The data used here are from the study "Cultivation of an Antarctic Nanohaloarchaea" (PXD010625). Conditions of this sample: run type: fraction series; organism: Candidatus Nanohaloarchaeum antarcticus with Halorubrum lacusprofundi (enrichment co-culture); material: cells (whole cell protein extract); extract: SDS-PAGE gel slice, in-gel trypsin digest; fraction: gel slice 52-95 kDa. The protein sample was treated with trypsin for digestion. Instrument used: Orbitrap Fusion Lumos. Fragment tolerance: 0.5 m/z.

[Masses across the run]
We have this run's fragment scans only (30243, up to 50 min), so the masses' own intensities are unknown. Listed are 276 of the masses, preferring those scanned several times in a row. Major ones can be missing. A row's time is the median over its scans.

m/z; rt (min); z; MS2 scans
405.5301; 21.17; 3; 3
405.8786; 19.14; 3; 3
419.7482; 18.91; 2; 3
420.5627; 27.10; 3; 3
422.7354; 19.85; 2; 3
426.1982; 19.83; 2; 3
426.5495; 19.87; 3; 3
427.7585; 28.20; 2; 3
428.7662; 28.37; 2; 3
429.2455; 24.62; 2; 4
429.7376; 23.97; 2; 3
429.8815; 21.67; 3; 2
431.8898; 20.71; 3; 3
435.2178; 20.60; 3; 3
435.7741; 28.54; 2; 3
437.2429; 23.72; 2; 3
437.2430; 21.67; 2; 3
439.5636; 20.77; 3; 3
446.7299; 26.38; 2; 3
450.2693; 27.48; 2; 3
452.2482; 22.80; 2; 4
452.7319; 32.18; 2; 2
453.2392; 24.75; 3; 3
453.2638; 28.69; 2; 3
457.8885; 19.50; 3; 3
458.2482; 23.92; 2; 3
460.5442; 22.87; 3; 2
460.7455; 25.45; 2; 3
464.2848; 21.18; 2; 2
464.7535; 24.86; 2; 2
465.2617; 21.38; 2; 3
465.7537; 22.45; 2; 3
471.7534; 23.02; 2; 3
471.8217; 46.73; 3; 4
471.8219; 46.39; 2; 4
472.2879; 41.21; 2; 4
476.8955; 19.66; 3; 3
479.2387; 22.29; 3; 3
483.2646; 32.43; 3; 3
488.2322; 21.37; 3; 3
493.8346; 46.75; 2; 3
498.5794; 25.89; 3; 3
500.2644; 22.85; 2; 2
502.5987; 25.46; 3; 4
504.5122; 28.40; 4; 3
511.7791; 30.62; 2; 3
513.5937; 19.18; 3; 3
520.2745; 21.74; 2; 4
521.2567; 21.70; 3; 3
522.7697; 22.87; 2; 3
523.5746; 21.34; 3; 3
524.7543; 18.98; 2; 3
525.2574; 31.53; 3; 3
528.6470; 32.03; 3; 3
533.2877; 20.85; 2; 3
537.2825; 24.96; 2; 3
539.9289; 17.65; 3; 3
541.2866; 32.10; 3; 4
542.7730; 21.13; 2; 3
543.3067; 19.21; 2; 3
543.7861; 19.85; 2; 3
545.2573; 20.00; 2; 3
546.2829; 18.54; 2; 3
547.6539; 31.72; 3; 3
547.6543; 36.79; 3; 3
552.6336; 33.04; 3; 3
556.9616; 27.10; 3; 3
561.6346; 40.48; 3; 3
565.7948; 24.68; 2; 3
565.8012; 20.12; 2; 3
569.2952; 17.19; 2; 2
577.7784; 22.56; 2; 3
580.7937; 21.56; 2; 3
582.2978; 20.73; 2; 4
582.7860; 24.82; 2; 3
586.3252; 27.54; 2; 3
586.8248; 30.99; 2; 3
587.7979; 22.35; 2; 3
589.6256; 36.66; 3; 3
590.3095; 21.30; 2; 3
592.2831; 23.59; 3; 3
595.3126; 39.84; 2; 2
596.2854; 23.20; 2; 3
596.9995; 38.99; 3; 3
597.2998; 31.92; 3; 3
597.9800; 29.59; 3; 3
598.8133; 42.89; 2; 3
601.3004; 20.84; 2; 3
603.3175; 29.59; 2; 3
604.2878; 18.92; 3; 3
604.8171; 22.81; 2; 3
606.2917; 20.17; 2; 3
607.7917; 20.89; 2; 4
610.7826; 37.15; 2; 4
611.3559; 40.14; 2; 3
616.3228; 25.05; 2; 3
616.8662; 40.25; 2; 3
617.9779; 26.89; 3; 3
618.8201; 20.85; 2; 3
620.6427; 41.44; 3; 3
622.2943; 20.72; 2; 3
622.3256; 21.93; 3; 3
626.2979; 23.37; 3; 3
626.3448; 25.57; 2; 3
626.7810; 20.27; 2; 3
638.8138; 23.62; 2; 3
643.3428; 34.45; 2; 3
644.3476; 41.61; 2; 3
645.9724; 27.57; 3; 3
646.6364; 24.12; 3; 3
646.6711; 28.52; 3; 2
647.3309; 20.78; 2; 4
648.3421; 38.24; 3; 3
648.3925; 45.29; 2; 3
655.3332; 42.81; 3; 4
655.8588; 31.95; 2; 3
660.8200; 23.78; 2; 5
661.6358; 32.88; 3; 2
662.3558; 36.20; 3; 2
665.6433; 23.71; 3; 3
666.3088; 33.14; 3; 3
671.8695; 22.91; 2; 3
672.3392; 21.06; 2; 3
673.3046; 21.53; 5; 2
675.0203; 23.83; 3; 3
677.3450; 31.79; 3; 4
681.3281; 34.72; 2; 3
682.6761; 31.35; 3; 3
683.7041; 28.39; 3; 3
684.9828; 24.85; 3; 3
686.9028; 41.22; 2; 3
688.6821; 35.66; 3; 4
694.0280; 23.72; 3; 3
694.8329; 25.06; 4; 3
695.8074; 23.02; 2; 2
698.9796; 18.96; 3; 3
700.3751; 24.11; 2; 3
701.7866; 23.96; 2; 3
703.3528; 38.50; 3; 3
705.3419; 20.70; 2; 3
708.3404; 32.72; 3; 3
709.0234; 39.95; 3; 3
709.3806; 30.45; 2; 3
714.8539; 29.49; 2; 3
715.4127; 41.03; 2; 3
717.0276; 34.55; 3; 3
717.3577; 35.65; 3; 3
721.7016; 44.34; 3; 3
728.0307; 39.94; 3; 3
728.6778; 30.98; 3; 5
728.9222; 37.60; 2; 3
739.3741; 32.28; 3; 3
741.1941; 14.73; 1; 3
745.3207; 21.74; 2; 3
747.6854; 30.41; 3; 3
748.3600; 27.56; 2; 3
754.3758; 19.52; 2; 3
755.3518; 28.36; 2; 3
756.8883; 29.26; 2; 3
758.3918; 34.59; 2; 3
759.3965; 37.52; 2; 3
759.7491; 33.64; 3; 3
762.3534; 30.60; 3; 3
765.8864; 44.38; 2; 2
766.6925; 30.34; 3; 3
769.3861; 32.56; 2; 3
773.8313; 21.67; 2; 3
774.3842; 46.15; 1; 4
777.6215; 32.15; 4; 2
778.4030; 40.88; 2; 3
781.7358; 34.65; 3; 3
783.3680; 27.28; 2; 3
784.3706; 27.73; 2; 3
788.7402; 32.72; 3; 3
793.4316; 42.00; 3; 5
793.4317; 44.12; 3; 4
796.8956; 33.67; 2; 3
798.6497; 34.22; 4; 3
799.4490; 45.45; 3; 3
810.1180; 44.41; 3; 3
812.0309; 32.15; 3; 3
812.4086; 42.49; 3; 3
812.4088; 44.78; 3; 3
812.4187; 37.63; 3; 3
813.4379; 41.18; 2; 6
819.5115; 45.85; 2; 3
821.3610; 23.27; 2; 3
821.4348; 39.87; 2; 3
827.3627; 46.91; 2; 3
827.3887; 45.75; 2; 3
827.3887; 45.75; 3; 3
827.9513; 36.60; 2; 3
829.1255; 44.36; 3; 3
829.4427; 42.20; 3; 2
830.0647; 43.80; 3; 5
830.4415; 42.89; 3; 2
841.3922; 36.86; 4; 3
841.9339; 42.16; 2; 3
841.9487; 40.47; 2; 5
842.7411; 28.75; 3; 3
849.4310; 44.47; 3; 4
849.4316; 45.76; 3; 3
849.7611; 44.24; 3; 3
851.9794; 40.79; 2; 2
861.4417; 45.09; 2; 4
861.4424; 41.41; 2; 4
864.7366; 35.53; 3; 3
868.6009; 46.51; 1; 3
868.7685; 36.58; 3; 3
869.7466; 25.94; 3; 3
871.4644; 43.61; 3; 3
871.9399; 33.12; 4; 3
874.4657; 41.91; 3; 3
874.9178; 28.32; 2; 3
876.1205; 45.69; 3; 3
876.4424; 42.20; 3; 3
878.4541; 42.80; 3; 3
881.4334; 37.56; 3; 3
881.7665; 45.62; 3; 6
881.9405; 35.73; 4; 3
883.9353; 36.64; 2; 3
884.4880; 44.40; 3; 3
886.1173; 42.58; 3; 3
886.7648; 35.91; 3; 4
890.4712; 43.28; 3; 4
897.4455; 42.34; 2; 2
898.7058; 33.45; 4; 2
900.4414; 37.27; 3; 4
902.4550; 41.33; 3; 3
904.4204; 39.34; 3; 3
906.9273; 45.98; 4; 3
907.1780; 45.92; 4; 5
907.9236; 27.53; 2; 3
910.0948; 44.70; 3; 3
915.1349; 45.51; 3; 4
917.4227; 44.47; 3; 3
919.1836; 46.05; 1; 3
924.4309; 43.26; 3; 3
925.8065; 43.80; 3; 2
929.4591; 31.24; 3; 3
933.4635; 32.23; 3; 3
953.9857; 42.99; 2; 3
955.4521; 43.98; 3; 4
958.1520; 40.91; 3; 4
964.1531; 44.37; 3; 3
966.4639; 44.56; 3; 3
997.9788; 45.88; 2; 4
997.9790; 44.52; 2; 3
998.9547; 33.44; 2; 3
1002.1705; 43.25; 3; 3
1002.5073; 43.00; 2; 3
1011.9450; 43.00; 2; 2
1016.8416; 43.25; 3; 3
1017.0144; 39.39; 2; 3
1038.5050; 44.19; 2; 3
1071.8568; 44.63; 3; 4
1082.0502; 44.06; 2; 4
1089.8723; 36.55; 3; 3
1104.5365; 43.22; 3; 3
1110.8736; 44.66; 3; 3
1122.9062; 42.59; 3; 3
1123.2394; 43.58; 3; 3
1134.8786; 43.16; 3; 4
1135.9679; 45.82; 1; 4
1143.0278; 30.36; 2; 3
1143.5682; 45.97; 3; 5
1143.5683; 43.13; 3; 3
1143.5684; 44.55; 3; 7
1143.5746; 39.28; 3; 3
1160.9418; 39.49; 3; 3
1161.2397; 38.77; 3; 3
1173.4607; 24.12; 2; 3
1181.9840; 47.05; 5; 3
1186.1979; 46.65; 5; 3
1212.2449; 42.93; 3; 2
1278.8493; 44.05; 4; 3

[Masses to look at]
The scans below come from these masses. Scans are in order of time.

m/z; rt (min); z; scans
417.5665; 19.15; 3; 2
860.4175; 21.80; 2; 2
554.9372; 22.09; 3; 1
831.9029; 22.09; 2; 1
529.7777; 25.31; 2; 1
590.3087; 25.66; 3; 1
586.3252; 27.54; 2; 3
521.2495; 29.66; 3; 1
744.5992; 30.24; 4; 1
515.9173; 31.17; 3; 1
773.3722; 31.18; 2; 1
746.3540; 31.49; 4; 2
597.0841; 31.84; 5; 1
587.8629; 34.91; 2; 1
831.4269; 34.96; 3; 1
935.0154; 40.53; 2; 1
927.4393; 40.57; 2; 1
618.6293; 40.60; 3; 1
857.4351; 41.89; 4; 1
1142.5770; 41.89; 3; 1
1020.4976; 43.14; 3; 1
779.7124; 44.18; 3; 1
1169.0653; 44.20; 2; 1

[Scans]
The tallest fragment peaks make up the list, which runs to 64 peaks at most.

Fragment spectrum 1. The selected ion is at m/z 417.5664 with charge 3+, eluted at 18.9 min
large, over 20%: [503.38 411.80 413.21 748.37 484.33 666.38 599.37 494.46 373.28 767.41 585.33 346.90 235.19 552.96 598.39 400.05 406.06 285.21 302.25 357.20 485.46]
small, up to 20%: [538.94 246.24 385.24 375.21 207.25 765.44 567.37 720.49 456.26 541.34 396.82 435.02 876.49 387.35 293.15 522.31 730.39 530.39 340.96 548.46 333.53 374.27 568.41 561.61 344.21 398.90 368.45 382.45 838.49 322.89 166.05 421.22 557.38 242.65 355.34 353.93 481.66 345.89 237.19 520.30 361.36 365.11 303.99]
Suggested sequence: RQQATYKEVK - confident, 99%
Fragment annotation: 246.24 y2; 375.21 y3; 503.38 y4; 666.38 y5; 767.41 y6; 838.49 y7; 285.21 b2; 413.21 b3; 207.25 b3 2+; 242.65 b4 2+; 585.33 b5; 748.37 b6; 876.49 b7; 552.96 b9 2+; 357.20 y3-H2O; 730.39 b6-H2O; 494.46 b8-H2O 2+; 385.24 a3; 456.26 a4; 293.15 b5 2+ or b7 3+; 411.80 parent-H2O 3+

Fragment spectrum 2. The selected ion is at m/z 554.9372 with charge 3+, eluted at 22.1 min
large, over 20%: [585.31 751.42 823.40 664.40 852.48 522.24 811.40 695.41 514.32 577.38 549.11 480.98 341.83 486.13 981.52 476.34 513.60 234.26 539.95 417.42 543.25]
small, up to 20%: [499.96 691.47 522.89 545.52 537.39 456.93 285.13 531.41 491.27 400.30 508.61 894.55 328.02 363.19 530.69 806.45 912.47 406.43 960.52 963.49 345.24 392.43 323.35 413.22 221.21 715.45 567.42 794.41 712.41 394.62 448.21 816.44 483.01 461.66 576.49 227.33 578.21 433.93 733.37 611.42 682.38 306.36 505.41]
Suggested sequence: VYHNAPETSSTIESK - confident, 99%
Fragment annotation: 234.26 y2; 363.19 y3; 476.34 y4; 577.38 y5; 664.40 y6; 751.42 y7; 852.48 y8; 981.52 y9; 539.95 y10 2+; 522.24 y14 3+; 400.30 b3; 514.32 b4; 585.31 b5; 682.38 b6; 341.83 b6 2+; 811.40 b7; 406.43 b7 2+; 912.47 b8; 456.93 b8 2+; 715.45 b13 2+; 345.24 y3-H2O; 491.27 y9 2+ or b9-H2O 2+; 549.11 parent-H2O 3+; 578.21 y5 isotope

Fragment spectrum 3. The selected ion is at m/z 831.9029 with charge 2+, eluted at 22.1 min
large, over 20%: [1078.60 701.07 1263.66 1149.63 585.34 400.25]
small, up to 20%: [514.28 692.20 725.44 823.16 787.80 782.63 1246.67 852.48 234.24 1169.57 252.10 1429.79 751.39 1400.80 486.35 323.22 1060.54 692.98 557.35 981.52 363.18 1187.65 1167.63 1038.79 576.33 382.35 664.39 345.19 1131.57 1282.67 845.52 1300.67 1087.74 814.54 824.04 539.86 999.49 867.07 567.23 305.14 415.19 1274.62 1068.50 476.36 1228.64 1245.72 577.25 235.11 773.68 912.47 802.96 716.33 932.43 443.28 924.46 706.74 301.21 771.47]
Same neutral mass as scan 2, in a different charge state and at about the same time. Shared peaks include scan 2's b5, b8, y2, y3, y4, y7, y8 and y10 2+.
Suggested sequence: VYHNAPETSSTIESK - confident, 99%
Fragment annotation: 234.24 y2; 363.18 y3; 476.36 y4; 751.39 y7; 852.48 y8; 1078.60 y10; 539.86 y10 2+; 1149.63 y11; 1263.66 y12; 1400.80 y13; 701.07 y13 2+; 782.63 y14 2+; 400.25 b3; 514.28 b4; 585.34 b5; 912.47 b8; 999.49 b9; 1187.65 b11; 1300.67 b12; 1429.79 b13; 345.19 y3-H2O; 1060.54 y10-H2O; 1131.57 y11-H2O; 1245.72 y12-H2O; 1246.67 y12-NH3; 382.35 b3-H2O; 567.23 b5-H2O; 1068.50 b10-H2O; 1169.57 b11-H2O; 1282.67 b12-H2O; 486.35 a4; 557.35 a5; 823.16 parent-H2O 2+

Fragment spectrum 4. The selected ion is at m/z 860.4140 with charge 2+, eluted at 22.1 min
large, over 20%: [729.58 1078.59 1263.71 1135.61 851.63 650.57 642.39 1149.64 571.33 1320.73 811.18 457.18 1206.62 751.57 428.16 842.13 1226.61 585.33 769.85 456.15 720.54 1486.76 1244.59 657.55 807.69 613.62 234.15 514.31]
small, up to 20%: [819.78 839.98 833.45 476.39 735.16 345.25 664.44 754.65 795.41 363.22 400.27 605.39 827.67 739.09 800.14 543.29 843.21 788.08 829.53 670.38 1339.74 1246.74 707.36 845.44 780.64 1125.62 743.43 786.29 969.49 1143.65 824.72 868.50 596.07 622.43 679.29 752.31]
Relative to scan 3, this peptide measures about 57.02 Da heavier. Shared peaks include scan 3's y2, y3, y4, y7, y10, y11 and y12. Shifted by that mass: that scan's b3 to 457.18, b4 to 571.33, b5 to 642.39, b8 to 969.49, b11 to 1244.59.
Suggested sequence: VYH(cam)NAPETSSTIESK - likely, 70%; else something unlisted - unlikely, 30%
Fragment annotation: 234.15 y2; 363.22 y3; 476.39 y4; 664.44 y6; 751.57 y7; 1078.59 y10; 1149.64 y11; 1263.71 y12; 729.58 y13 2+; 811.18 y14 2+; 457.18 b3; 571.33 b4; 642.39 b5; 868.50 b7; 969.49 b8; 1143.65 b10; 1244.59 b11; 1486.76 b13; 345.25 y3-H2O; 1125.62 b10-H2O; 1226.61 b11-H2O; 1339.74 b12-H2O; 543.29 a4; 851.63 parent-H2O 2+

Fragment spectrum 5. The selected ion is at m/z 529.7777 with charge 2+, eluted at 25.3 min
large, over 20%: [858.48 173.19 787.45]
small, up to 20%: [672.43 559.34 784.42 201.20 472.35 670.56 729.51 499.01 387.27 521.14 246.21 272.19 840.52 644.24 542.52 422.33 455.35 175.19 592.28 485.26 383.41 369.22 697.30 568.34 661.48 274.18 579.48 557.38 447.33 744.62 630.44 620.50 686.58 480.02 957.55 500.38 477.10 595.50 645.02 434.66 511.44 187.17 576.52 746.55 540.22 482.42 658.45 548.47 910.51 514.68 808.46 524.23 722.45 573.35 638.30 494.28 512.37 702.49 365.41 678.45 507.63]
Suggested sequence: TVADLSPAER - confident, 99%
Fragment annotation: 175.19 y1; 472.35 y4; 559.34 y5; 672.43 y6; 787.45 y7; 858.48 y8; 201.20 b2; 272.19 b3; 387.27 b4; 455.35 y4-NH3; 840.52 y8-H2O; 173.19 a2

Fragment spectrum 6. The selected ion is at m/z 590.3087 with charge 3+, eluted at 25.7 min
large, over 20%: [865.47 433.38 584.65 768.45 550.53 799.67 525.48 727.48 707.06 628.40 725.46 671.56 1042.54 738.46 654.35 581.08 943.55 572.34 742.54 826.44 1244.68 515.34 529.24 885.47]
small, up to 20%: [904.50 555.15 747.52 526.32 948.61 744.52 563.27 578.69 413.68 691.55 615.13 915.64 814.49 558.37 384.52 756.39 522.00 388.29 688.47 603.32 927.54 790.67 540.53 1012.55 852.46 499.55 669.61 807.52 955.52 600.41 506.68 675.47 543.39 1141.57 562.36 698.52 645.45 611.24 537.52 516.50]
Suggested sequence: RVQMIVSETAEHAAAR - confident, 99%
Fragment annotation: 388.29 y4; 525.48 y5; 654.35 y6; 725.46 y7; 826.44 y8; 413.68 y8 2+; 955.52 y9; 1042.54 y10; 522.00 y10 2+; 1141.57 y11; 515.34 b4; 628.40 b5; 727.48 b6; 814.49 b7; 943.55 b8; 558.37 b10 2+; 1244.68 b11; 691.55 b12 2+; 600.41 a5; 584.65 parent-H2O 3+; 526.32 y5 isotope

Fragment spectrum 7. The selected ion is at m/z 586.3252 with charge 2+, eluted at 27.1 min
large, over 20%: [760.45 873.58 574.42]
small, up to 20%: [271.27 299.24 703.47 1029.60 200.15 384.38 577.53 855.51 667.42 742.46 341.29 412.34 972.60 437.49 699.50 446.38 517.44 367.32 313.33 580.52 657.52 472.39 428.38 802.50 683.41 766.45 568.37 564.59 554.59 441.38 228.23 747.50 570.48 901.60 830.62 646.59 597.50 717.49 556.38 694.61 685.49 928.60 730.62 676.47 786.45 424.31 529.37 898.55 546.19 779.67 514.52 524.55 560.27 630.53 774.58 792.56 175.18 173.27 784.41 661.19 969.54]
Suggested sequence: AAGVLGEGATVAR - confident, 99%
Fragment annotation: 175.18 y1; 446.38 y4; 517.44 y5; 574.42 y6; 703.47 y7; 760.45 y8; 873.58 y9; 972.60 y10; 1029.60 y11; 200.15 b3; 299.24 b4; 412.34 b5; 228.23 y2-H2O; 556.38 y6-H2O; 685.49 y7-H2O; 742.46 y8-H2O; 855.51 y9-H2O; 271.27 a4; 384.38 a5; 441.38 a6; 577.53 parent-H2O 2+

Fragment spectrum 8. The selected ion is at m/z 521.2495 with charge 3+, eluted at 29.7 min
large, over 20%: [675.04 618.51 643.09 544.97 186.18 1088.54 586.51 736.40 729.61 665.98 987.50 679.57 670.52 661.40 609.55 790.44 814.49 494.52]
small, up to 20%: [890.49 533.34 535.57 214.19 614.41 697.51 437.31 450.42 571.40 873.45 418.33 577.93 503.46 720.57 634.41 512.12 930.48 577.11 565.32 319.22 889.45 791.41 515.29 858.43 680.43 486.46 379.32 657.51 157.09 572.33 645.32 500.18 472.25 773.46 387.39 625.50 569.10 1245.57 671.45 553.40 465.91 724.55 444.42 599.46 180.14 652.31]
Suggested sequence: NVIM(ox)TGGHGNWFGR - confident, 99%
Fragment annotation: 379.32 y3; 565.32 y4; 736.40 y6; 873.45 y7; 437.31 y7 2+; 930.48 y8; 465.91 y8 2+; 987.50 y9; 494.52 y9 2+; 1088.54 y10; 544.97 y10 2+; 618.51 y11 2+; 675.04 y12 2+; 450.42 y12 3+; 724.55 y13 2+; 214.19 b2; 157.09 y1-H2O; 661.40 y5-H2O; 614.41 b6-H2O; 186.18 a2; 665.98 b12 2+ or y12-H2O 2+; 515.29 parent-H2O 3+

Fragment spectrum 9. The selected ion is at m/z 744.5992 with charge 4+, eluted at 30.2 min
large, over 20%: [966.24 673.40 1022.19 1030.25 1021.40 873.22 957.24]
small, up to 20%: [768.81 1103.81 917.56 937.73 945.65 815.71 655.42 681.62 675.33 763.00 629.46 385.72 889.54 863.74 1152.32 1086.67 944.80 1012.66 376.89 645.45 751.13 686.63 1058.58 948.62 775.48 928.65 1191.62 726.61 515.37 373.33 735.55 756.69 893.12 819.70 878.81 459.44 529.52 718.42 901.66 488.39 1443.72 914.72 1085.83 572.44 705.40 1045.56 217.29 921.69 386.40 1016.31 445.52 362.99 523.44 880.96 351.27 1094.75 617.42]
Suggested sequence: GSRVDGTPFQGEDEEELRGGLEEHGFK - confident, 99%
Fragment annotation: 351.27 y3; 488.39 y4; 617.42 y5; 751.13 y13 2+; 815.71 y14 2+; 873.22 y15 2+; 937.73 y16 2+; 966.24 y17 2+; 1030.25 y18 2+; 1103.81 y19 2+; 1152.32 y20 2+; 768.81 y20 3+; 515.37 b5; 572.44 b6; 673.40 b7; 385.72 b8 2+; 917.56 b9; 1045.56 b10; 523.44 b10 2+; 655.42 b7-H2O; 957.24 y17-H2O 2+ or y17-NH3 2+

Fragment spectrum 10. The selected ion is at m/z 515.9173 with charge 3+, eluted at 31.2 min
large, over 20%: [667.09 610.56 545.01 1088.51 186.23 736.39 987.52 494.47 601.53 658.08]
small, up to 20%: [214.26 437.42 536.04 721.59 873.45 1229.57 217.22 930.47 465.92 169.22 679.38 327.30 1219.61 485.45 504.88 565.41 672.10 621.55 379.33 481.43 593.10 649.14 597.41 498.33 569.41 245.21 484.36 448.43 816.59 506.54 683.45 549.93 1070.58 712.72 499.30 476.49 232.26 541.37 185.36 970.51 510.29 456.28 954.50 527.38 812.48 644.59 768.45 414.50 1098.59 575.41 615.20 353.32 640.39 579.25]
Relative to scan 8, this peptide measures about 16.00 Da lighter. The peaks in common include that scan's y7, y7 2+, y8, y8 2+, y9, y9 2+, y10 and y10 2+. Shifted by that mass, divided by the ion's charge: scan 8's y11 2+ to 610.56, y12 2+ to 667.09.
Suggested sequence: NVIMTGGHGNWFGR - confident, 99%
Fragment annotation: 232.26 y2; 379.33 y3; 565.41 y4; 679.38 y5; 736.39 y6; 873.45 y7; 437.42 y7 2+; 930.47 y8; 465.92 y8 2+; 987.52 y9; 494.47 y9 2+; 1088.51 y10; 545.01 y10 2+; 1219.61 y11; 610.56 y11 2+; 667.09 y12 2+; 214.26 b2; 327.30 b3; 970.51 y9-NH3; 1070.58 y10-H2O; 536.04 y10-H2O 2+; 601.53 y11-H2O 2+; 541.37 b5-H2O; 186.23 a2; 658.08 b12 2+ or y12-H2O 2+

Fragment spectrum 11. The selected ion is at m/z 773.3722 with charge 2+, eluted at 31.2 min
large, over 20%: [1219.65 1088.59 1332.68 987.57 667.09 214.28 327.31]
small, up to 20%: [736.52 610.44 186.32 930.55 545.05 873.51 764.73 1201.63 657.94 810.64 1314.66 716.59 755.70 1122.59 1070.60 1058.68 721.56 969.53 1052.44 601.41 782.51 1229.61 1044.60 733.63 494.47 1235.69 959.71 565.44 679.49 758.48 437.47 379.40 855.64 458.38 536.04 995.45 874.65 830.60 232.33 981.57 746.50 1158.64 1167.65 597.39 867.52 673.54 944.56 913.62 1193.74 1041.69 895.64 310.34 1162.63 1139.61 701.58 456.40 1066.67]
Same neutral mass as scan 10, in a different charge state and at about the same time. Shared peaks include scan 10's y8, y9, y9 2+, y10, y10 2+, y11, y11 2+ and y12 2+.
Suggested sequence: NVIMTGGHGNWFGR - confident, 99%
Fragment annotation: 232.33 y2; 379.40 y3; 565.44 y4; 679.49 y5; 736.52 y6; 873.51 y7; 437.47 y7 2+; 930.55 y8; 987.57 y9; 494.47 y9 2+; 1088.59 y10; 545.05 y10 2+; 1219.65 y11; 610.44 y11 2+; 1332.68 y12; 667.09 y12 2+; 716.59 y13 2+; 327.31 b3; 458.38 b4; 673.54 b7; 810.64 b8; 867.52 b9; 981.57 b10; 1167.65 b11; 1314.66 b12; 969.53 y9-H2O; 1070.60 y10-H2O; 1201.63 y11-H2O; 310.34 b3-NH3; 186.32 a2; 782.51 a8; 1139.61 a11; 214.28 b2 or y2-H2O; 657.94 b12 2+ or y12-H2O 2+; 764.73 parent-H2O 2+; 874.65 y7 isotope

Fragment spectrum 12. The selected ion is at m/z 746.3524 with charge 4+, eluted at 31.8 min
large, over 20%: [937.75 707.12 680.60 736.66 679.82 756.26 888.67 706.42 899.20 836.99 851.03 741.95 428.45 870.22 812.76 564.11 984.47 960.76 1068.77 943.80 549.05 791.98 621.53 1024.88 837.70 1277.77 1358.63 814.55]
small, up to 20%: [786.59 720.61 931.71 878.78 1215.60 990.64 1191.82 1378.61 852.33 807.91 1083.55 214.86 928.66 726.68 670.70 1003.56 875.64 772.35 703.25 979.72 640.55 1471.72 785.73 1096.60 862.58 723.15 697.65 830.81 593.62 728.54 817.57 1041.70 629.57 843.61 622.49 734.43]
Suggested sequence: TADWHEREAFDLVGIDYEGHPDPRR at M+1 - confident, 99%
Fragment annotation: 428.45 y3; 214.86 y3 2+; 640.55 y5; 564.11 y9 2+; 621.53 y10 2+; 706.42 y12 2+; 756.26 y13 2+; 812.76 y14 2+; 870.22 y15 2+; 943.80 y16 2+; 629.57 y16 3+; 836.99 y21 3+; 899.20 y22 3+; 1096.60 b9; 549.05 b9 2+; 1358.63 b11; 679.82 b11 2+; 1471.72 b12; 736.66 b12 2+; 814.55 b14 2+; 928.66 b16 2+; 1277.77 b22 2+; 852.33 b22 3+; 1215.60 a10; 741.95 parent-H2O 4+

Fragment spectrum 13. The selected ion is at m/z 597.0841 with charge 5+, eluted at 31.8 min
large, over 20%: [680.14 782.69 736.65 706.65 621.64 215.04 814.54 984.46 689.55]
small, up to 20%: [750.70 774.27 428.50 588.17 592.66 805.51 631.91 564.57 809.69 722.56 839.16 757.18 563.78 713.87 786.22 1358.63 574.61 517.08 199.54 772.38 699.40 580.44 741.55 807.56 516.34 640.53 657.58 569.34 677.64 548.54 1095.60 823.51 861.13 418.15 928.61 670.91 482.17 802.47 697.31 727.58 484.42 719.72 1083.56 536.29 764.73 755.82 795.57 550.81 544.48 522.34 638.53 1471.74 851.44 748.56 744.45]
Suggested sequence: TADWHEREAFDLVGIDYEGHPDPRR - confident, 99%
Fragment annotation: 428.50 y3; 215.04 y3 2+; 640.53 y5; 482.17 y8 2+; 563.78 y9 2+; 621.64 y10 2+; 706.65 y12 2+; 755.82 y13 2+; 580.44 y15 3+; 1358.63 b11; 680.14 b11 2+; 1471.74 b12; 736.65 b12 2+; 786.22 b13 2+; 814.54 b14 2+; 928.61 b16 2+; 697.31 y12-H2O 2+; 805.51 b14-H2O 2+

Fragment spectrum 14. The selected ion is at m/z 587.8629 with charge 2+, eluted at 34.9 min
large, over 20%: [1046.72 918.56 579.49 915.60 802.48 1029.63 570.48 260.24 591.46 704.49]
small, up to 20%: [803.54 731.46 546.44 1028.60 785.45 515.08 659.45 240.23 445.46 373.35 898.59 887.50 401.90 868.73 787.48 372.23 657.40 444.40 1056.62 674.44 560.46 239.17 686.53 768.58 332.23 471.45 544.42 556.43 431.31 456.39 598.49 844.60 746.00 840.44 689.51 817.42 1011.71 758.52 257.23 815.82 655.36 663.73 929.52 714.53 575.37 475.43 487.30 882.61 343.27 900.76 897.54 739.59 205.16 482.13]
Suggested sequence: KQDVIFAILK - confident, 99%
Fragment annotation: 260.24 y2; 373.35 y3; 444.40 y4; 591.46 y5; 704.49 y6; 803.54 y7; 918.56 y8; 1046.72 y9; 257.23 b2; 372.23 b3; 731.46 b6; 802.48 b7; 401.90 b7 2+; 915.60 b8; 1028.60 b9; 686.53 y6-H2O; 1029.63 y9-NH3; 239.17 b2-H2O; 240.23 b2-NH3; 785.45 b7-NH3; 897.54 b8-H2O; 898.59 b8-NH3; 1011.71 b9-NH3; 556.43 a5; 515.08 b9 2+ or y9-H2O 2+

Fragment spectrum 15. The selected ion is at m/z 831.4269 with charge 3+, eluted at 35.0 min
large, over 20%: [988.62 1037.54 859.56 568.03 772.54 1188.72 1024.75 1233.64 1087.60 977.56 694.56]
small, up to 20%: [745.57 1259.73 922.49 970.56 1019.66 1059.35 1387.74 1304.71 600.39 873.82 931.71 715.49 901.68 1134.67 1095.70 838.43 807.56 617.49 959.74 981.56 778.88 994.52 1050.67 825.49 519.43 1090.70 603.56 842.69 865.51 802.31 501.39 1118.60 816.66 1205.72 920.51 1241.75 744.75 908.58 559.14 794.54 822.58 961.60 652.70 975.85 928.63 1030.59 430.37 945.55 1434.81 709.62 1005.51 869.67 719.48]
Suggested sequence: TAAALHELDDPVATVESGDVAAIAR - confident, 99%
Fragment annotation: 430.37 y4; 501.39 y5; 600.39 y6; 715.49 y7; 772.54 y8; 859.56 y9; 988.62 y10; 1087.60 y11; 1188.72 y12; 1259.73 y13; 807.56 b8; 922.49 b9; 1037.54 b10; 519.43 b10 2+; 1134.67 b11; 568.03 b11 2+; 1233.64 b12; 617.49 b12 2+; 1304.71 b13; 970.56 y10-H2O; 1241.75 y13-H2O; 719.48 y15-H2O 2+; 1387.74 b14-H2O; 694.56 b14-H2O 2+ or b7; 825.49 parent-H2O 3+

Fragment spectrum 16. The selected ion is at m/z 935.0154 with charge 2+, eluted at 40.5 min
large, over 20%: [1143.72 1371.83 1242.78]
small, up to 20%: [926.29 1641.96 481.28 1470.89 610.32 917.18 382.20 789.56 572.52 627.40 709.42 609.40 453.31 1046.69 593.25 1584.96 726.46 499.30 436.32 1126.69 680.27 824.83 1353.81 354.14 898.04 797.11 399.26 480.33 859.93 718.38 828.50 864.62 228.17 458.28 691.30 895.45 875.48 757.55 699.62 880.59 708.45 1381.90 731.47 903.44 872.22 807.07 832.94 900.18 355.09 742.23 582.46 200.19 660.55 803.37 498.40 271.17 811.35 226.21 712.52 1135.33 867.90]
Suggested sequence: QVGNVEVPQEAFLAVLR - confident, 99%
Fragment annotation: 789.56 y7; 1046.69 y9; 1143.72 y10; 572.52 y10 2+; 1242.78 y11; 1371.83 y12; 1470.89 y13; 1584.96 y14; 1641.96 y15; 399.26 b4; 627.40 b6; 726.46 b7; 1126.69 y10-NH3; 1353.81 y12-H2O; 382.20 b4-NH3; 480.33 b5-H2O; 481.28 b5-NH3; 609.40 b6-H2O; 610.32 b6-NH3; 708.45 b7-H2O; 709.42 b7-NH3; 926.29 parent-H2O 2+

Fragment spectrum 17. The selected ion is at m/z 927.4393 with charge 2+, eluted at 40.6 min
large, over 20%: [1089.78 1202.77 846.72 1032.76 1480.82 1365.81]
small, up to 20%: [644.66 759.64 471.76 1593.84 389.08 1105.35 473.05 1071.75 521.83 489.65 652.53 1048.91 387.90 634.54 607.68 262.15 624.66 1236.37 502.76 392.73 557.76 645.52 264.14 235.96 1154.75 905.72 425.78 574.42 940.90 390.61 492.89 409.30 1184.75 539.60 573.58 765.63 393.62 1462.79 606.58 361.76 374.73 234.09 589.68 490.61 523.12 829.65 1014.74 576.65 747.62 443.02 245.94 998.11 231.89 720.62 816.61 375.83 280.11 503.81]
Suggested sequence: EMLDYLGWSDAADLVR - confident, 99%
Fragment annotation: 502.76 y4; 573.58 y5; 644.66 y6; 759.64 y7; 846.72 y8; 1032.76 y9; 1089.78 y10; 1202.77 y11; 1365.81 y12; 1480.82 y13; 1593.84 y14; 489.65 b4; 652.53 b5; 1071.75 y10-H2O; 634.54 b5-H2O; 624.66 a5; 490.61 b4 isotope; 503.81 y4 isotope; 645.52 y6 isotope

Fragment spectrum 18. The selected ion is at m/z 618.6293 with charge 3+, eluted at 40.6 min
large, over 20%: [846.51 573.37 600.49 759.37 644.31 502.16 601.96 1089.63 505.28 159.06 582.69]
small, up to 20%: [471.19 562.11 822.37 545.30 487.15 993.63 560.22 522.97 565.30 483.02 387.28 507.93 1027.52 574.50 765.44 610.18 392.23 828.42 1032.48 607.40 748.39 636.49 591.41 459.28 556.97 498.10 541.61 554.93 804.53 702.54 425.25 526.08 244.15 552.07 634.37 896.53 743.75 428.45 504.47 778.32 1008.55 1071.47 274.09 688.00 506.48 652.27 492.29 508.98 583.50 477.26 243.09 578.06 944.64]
Same neutral mass as scan 17, in a different charge state and at about the same time. The peaks in common include that scan's b5, y5, y6, y7, y8, y9 and y10.
Suggested sequence: EMLDYLGWSDAADLVR - confident, 99%
Fragment annotation: 274.09 y2; 387.28 y3; 502.16 y4; 573.37 y5; 644.31 y6; 759.37 y7; 846.51 y8; 1032.48 y9; 1089.63 y10; 545.30 y10 2+; 601.96 y11 2+; 652.27 b5; 765.44 b6; 822.37 b7; 1008.55 b8; 243.09 b2-H2O; 471.19 b4-H2O; 159.06 W immonium; 574.50 y5 isotope

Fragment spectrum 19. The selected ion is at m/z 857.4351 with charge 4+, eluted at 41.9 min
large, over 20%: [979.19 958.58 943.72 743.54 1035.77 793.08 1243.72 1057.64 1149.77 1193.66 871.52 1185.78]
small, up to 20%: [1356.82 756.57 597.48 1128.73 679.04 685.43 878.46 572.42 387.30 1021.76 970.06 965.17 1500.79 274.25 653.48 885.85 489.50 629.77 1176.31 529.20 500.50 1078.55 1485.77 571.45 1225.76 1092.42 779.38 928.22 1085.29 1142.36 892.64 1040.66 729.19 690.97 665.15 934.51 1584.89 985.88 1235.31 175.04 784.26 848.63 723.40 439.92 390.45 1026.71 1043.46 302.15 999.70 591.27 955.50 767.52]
Suggested sequence: LRDAGHEVVTDYEVEGDALLDAVSDANALIVR at M+1 - confident, 99%
Fragment annotation: 175.04 y1; 274.25 y2; 387.30 y3; 500.50 y4; 571.45 y5; 685.43 y6; 756.57 y7; 871.52 y8; 958.58 y9; 1057.64 y10; 1128.73 y11; 1243.72 y12; 1356.82 y13; 779.38 b7; 390.45 b7 2+; 878.46 b8; 439.92 b8 2+; 489.50 b9 2+; 1078.55 b10; 1193.66 b11; 597.48 b11 2+; 743.54 b13 2+; 1584.89 b14; 793.08 b14 2+; 943.72 b17 2+; 979.19 b18 2+; 1149.77 b21 2+; 1040.66 y10-NH3; 934.51 b17-H2O 2+; 970.06 b18-H2O 2+; 679.04 b12 2+ or y13 2+; 1035.77 y20 2+ or b19 2+

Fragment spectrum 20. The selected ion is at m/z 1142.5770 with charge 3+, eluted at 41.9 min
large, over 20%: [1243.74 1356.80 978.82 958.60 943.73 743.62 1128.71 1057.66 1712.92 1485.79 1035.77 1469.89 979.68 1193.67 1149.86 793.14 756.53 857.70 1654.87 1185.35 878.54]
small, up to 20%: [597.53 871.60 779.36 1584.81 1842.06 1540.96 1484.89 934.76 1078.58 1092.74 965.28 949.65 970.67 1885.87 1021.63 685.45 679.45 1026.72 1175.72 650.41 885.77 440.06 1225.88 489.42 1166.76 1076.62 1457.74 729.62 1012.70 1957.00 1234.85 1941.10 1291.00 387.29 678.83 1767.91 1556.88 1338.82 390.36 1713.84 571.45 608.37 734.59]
Suggested sequence: LRDAGHEVVTDYEVEGDALLDAVSDANALIVR - confident, 99%
Fragment annotation: 387.29 y3; 571.45 y5; 685.45 y6; 756.53 y7; 871.60 y8; 958.60 y9; 1057.66 y10; 1128.71 y11; 1243.74 y12; 1356.80 y13; 1469.89 y14; 1540.96 y15; 1712.92 y17; 1842.06 y18; 1941.10 y19; 650.41 b6; 779.36 b7; 390.36 b7 2+; 878.54 b8; 440.06 b8 2+; 489.42 b9 2+; 1078.58 b10; 1193.67 b11; 597.53 b11 2+; 743.62 b13 2+; 1584.81 b14; 793.14 b14 2+; 1885.87 b17; 943.73 b17 2+; 1957.00 b18; 978.82 b18 2+; 1149.86 b21 2+; 1185.35 b22 2+; 1234.85 b23 2+; 1338.82 y13-H2O; 1175.72 b11-H2O; 934.76 b17-H2O 2+; 949.65 a9; 1556.88 a14; 1026.72 b19-H2O 2+ or y20-H2O 2+; 1035.77 y20 2+ or b19 2+; 1485.79 b13 or y28 2+

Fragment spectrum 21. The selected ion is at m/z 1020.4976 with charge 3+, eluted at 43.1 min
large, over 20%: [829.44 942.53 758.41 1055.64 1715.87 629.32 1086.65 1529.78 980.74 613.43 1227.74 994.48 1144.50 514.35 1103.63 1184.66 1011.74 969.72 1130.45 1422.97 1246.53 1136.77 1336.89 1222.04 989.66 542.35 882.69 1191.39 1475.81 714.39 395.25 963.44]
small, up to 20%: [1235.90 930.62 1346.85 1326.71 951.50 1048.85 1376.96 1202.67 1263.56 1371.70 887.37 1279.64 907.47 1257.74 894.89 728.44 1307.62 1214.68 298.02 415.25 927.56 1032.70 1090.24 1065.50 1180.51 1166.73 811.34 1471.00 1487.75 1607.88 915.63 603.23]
Suggested sequence: VTVDVVDGPVYTVGETDEELLAESFGYR - confident, 99%
Fragment annotation: 395.25 y3; 542.35 y4; 629.32 y5; 758.41 y6; 829.44 y7; 942.53 y8; 1055.64 y9; 1184.66 y10; 1529.78 y13; 1715.87 y15; 1166.73 y21 2+; 415.25 b4; 514.35 b5; 613.43 b6; 728.44 b7; 1144.50 b11; 1371.70 y25-H2O 2+; 1227.74 b12-H2O; 1326.71 b13-H2O

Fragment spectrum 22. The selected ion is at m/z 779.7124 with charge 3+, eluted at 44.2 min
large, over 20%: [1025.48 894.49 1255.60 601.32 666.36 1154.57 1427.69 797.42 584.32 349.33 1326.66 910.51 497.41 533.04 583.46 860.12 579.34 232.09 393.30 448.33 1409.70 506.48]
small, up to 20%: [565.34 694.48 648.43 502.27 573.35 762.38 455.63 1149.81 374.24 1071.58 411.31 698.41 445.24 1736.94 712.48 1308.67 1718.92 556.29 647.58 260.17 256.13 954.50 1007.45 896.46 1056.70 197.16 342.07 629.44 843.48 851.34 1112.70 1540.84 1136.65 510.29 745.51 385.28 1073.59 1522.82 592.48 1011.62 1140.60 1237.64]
Suggested sequence: C(cam)VNAGVPVITATEMLDSMVSSR - confident, 99%
Fragment annotation: 349.33 y3; 448.33 y4; 579.34 y5; 666.36 y6; 894.49 y8; 1025.48 y9; 1154.57 y10; 1255.60 y11; 1326.66 y12; 1427.69 y13; 1540.84 y14; 1736.94 y16; 260.17 b2; 374.24 b3; 445.24 b4; 502.27 b5; 601.32 b6; 698.41 b7; 797.42 b8; 910.51 b9; 1011.62 b10; 506.48 b10 2+; 592.48 b12 2+; 1007.45 y9-H2O; 1237.64 y11-H2O; 1308.67 y12-H2O; 1409.70 y13-H2O; 1522.82 y14-H2O; 1718.92 y16-H2O; 860.12 y16-H2O 2+; 584.32 b6-NH3; 533.04 b11-H2O 2+; 583.46 b12-H2O 2+; 232.09 a2; 573.35 a6

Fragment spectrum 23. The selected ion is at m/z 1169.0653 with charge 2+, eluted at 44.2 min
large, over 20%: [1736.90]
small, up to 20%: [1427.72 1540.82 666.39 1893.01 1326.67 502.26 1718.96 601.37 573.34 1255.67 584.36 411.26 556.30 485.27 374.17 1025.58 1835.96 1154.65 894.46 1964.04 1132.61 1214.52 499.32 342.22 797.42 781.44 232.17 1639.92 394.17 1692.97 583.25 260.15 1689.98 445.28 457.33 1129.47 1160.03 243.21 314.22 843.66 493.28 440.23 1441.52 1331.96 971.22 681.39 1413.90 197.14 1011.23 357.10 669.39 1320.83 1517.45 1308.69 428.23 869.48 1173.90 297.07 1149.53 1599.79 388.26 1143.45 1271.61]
Same neutral mass as scan 22, at another charge and at about the same time. Shared peaks include scan 22's y8, y9, y10, y11, y12, y13, y14 and y16.
Suggested sequence: C(cam)VNAGVPVITATEMLDSMVSSR - confident, 99%
Fragment annotation: 666.39 y6; 781.44 y7; 894.46 y8; 1025.58 y9; 1154.65 y10; 1255.67 y11; 1326.67 y12; 1427.72 y13; 1540.82 y14; 1639.92 y15; 1736.90 y16; 1835.96 y17; 1893.01 y18; 1964.04 y19; 260.15 b2; 374.17 b3; 445.28 b4; 502.26 b5; 601.37 b6; 797.42 b8; 1308.69 y12-H2O; 1718.96 y16-H2O; 428.23 b4-NH3; 485.27 b5-NH3; 584.36 b6-NH3; 681.39 b7-NH3; 232.17 a2; 573.34 a6

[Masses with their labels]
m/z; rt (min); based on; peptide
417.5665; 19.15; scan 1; RQQATYKEVK
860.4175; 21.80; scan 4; VYH(cam)NAPETSSTIESK (uncertain)
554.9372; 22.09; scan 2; VYHNAPETSSTIESK
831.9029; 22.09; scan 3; VYHNAPETSSTIESK
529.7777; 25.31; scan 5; TVADLSPAER
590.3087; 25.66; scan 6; RVQMIVSETAEHAAAR
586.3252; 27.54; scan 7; AAGVLGEGATVAR
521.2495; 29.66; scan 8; NVIM(ox)TGGHGNWFGR
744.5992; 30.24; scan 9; GSRVDGTPFQGEDEEELRGGLEEHGFK
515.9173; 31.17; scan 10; NVIMTGGHGNWFGR
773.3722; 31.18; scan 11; NVIMTGGHGNWFGR
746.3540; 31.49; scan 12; TADWHEREAFDLVGIDYEGHPDPRR at M+1
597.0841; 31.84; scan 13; TADWHEREAFDLVGIDYEGHPDPRR
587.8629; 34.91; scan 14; KQDVIFAILK
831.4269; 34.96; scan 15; TAAALHELDDPVATVESGDVAAIAR
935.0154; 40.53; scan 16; QVGNVEVPQEAFLAVLR
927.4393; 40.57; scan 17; EMLDYLGWSDAADLVR
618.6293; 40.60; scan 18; EMLDYLGWSDAADLVR
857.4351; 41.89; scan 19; LRDAGHEVVTDYEVEGDALLDAVSDANALIVR at M+1
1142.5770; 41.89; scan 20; LRDAGHEVVTDYEVEGDALLDAVSDANALIVR
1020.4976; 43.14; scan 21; VTVDVVDGPVYTVGETDEELLAESFGYR
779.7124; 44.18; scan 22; C(cam)VNAGVPVITATEMLDSMVSSR
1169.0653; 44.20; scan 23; C(cam)VNAGVPVITATEMLDSMVSSR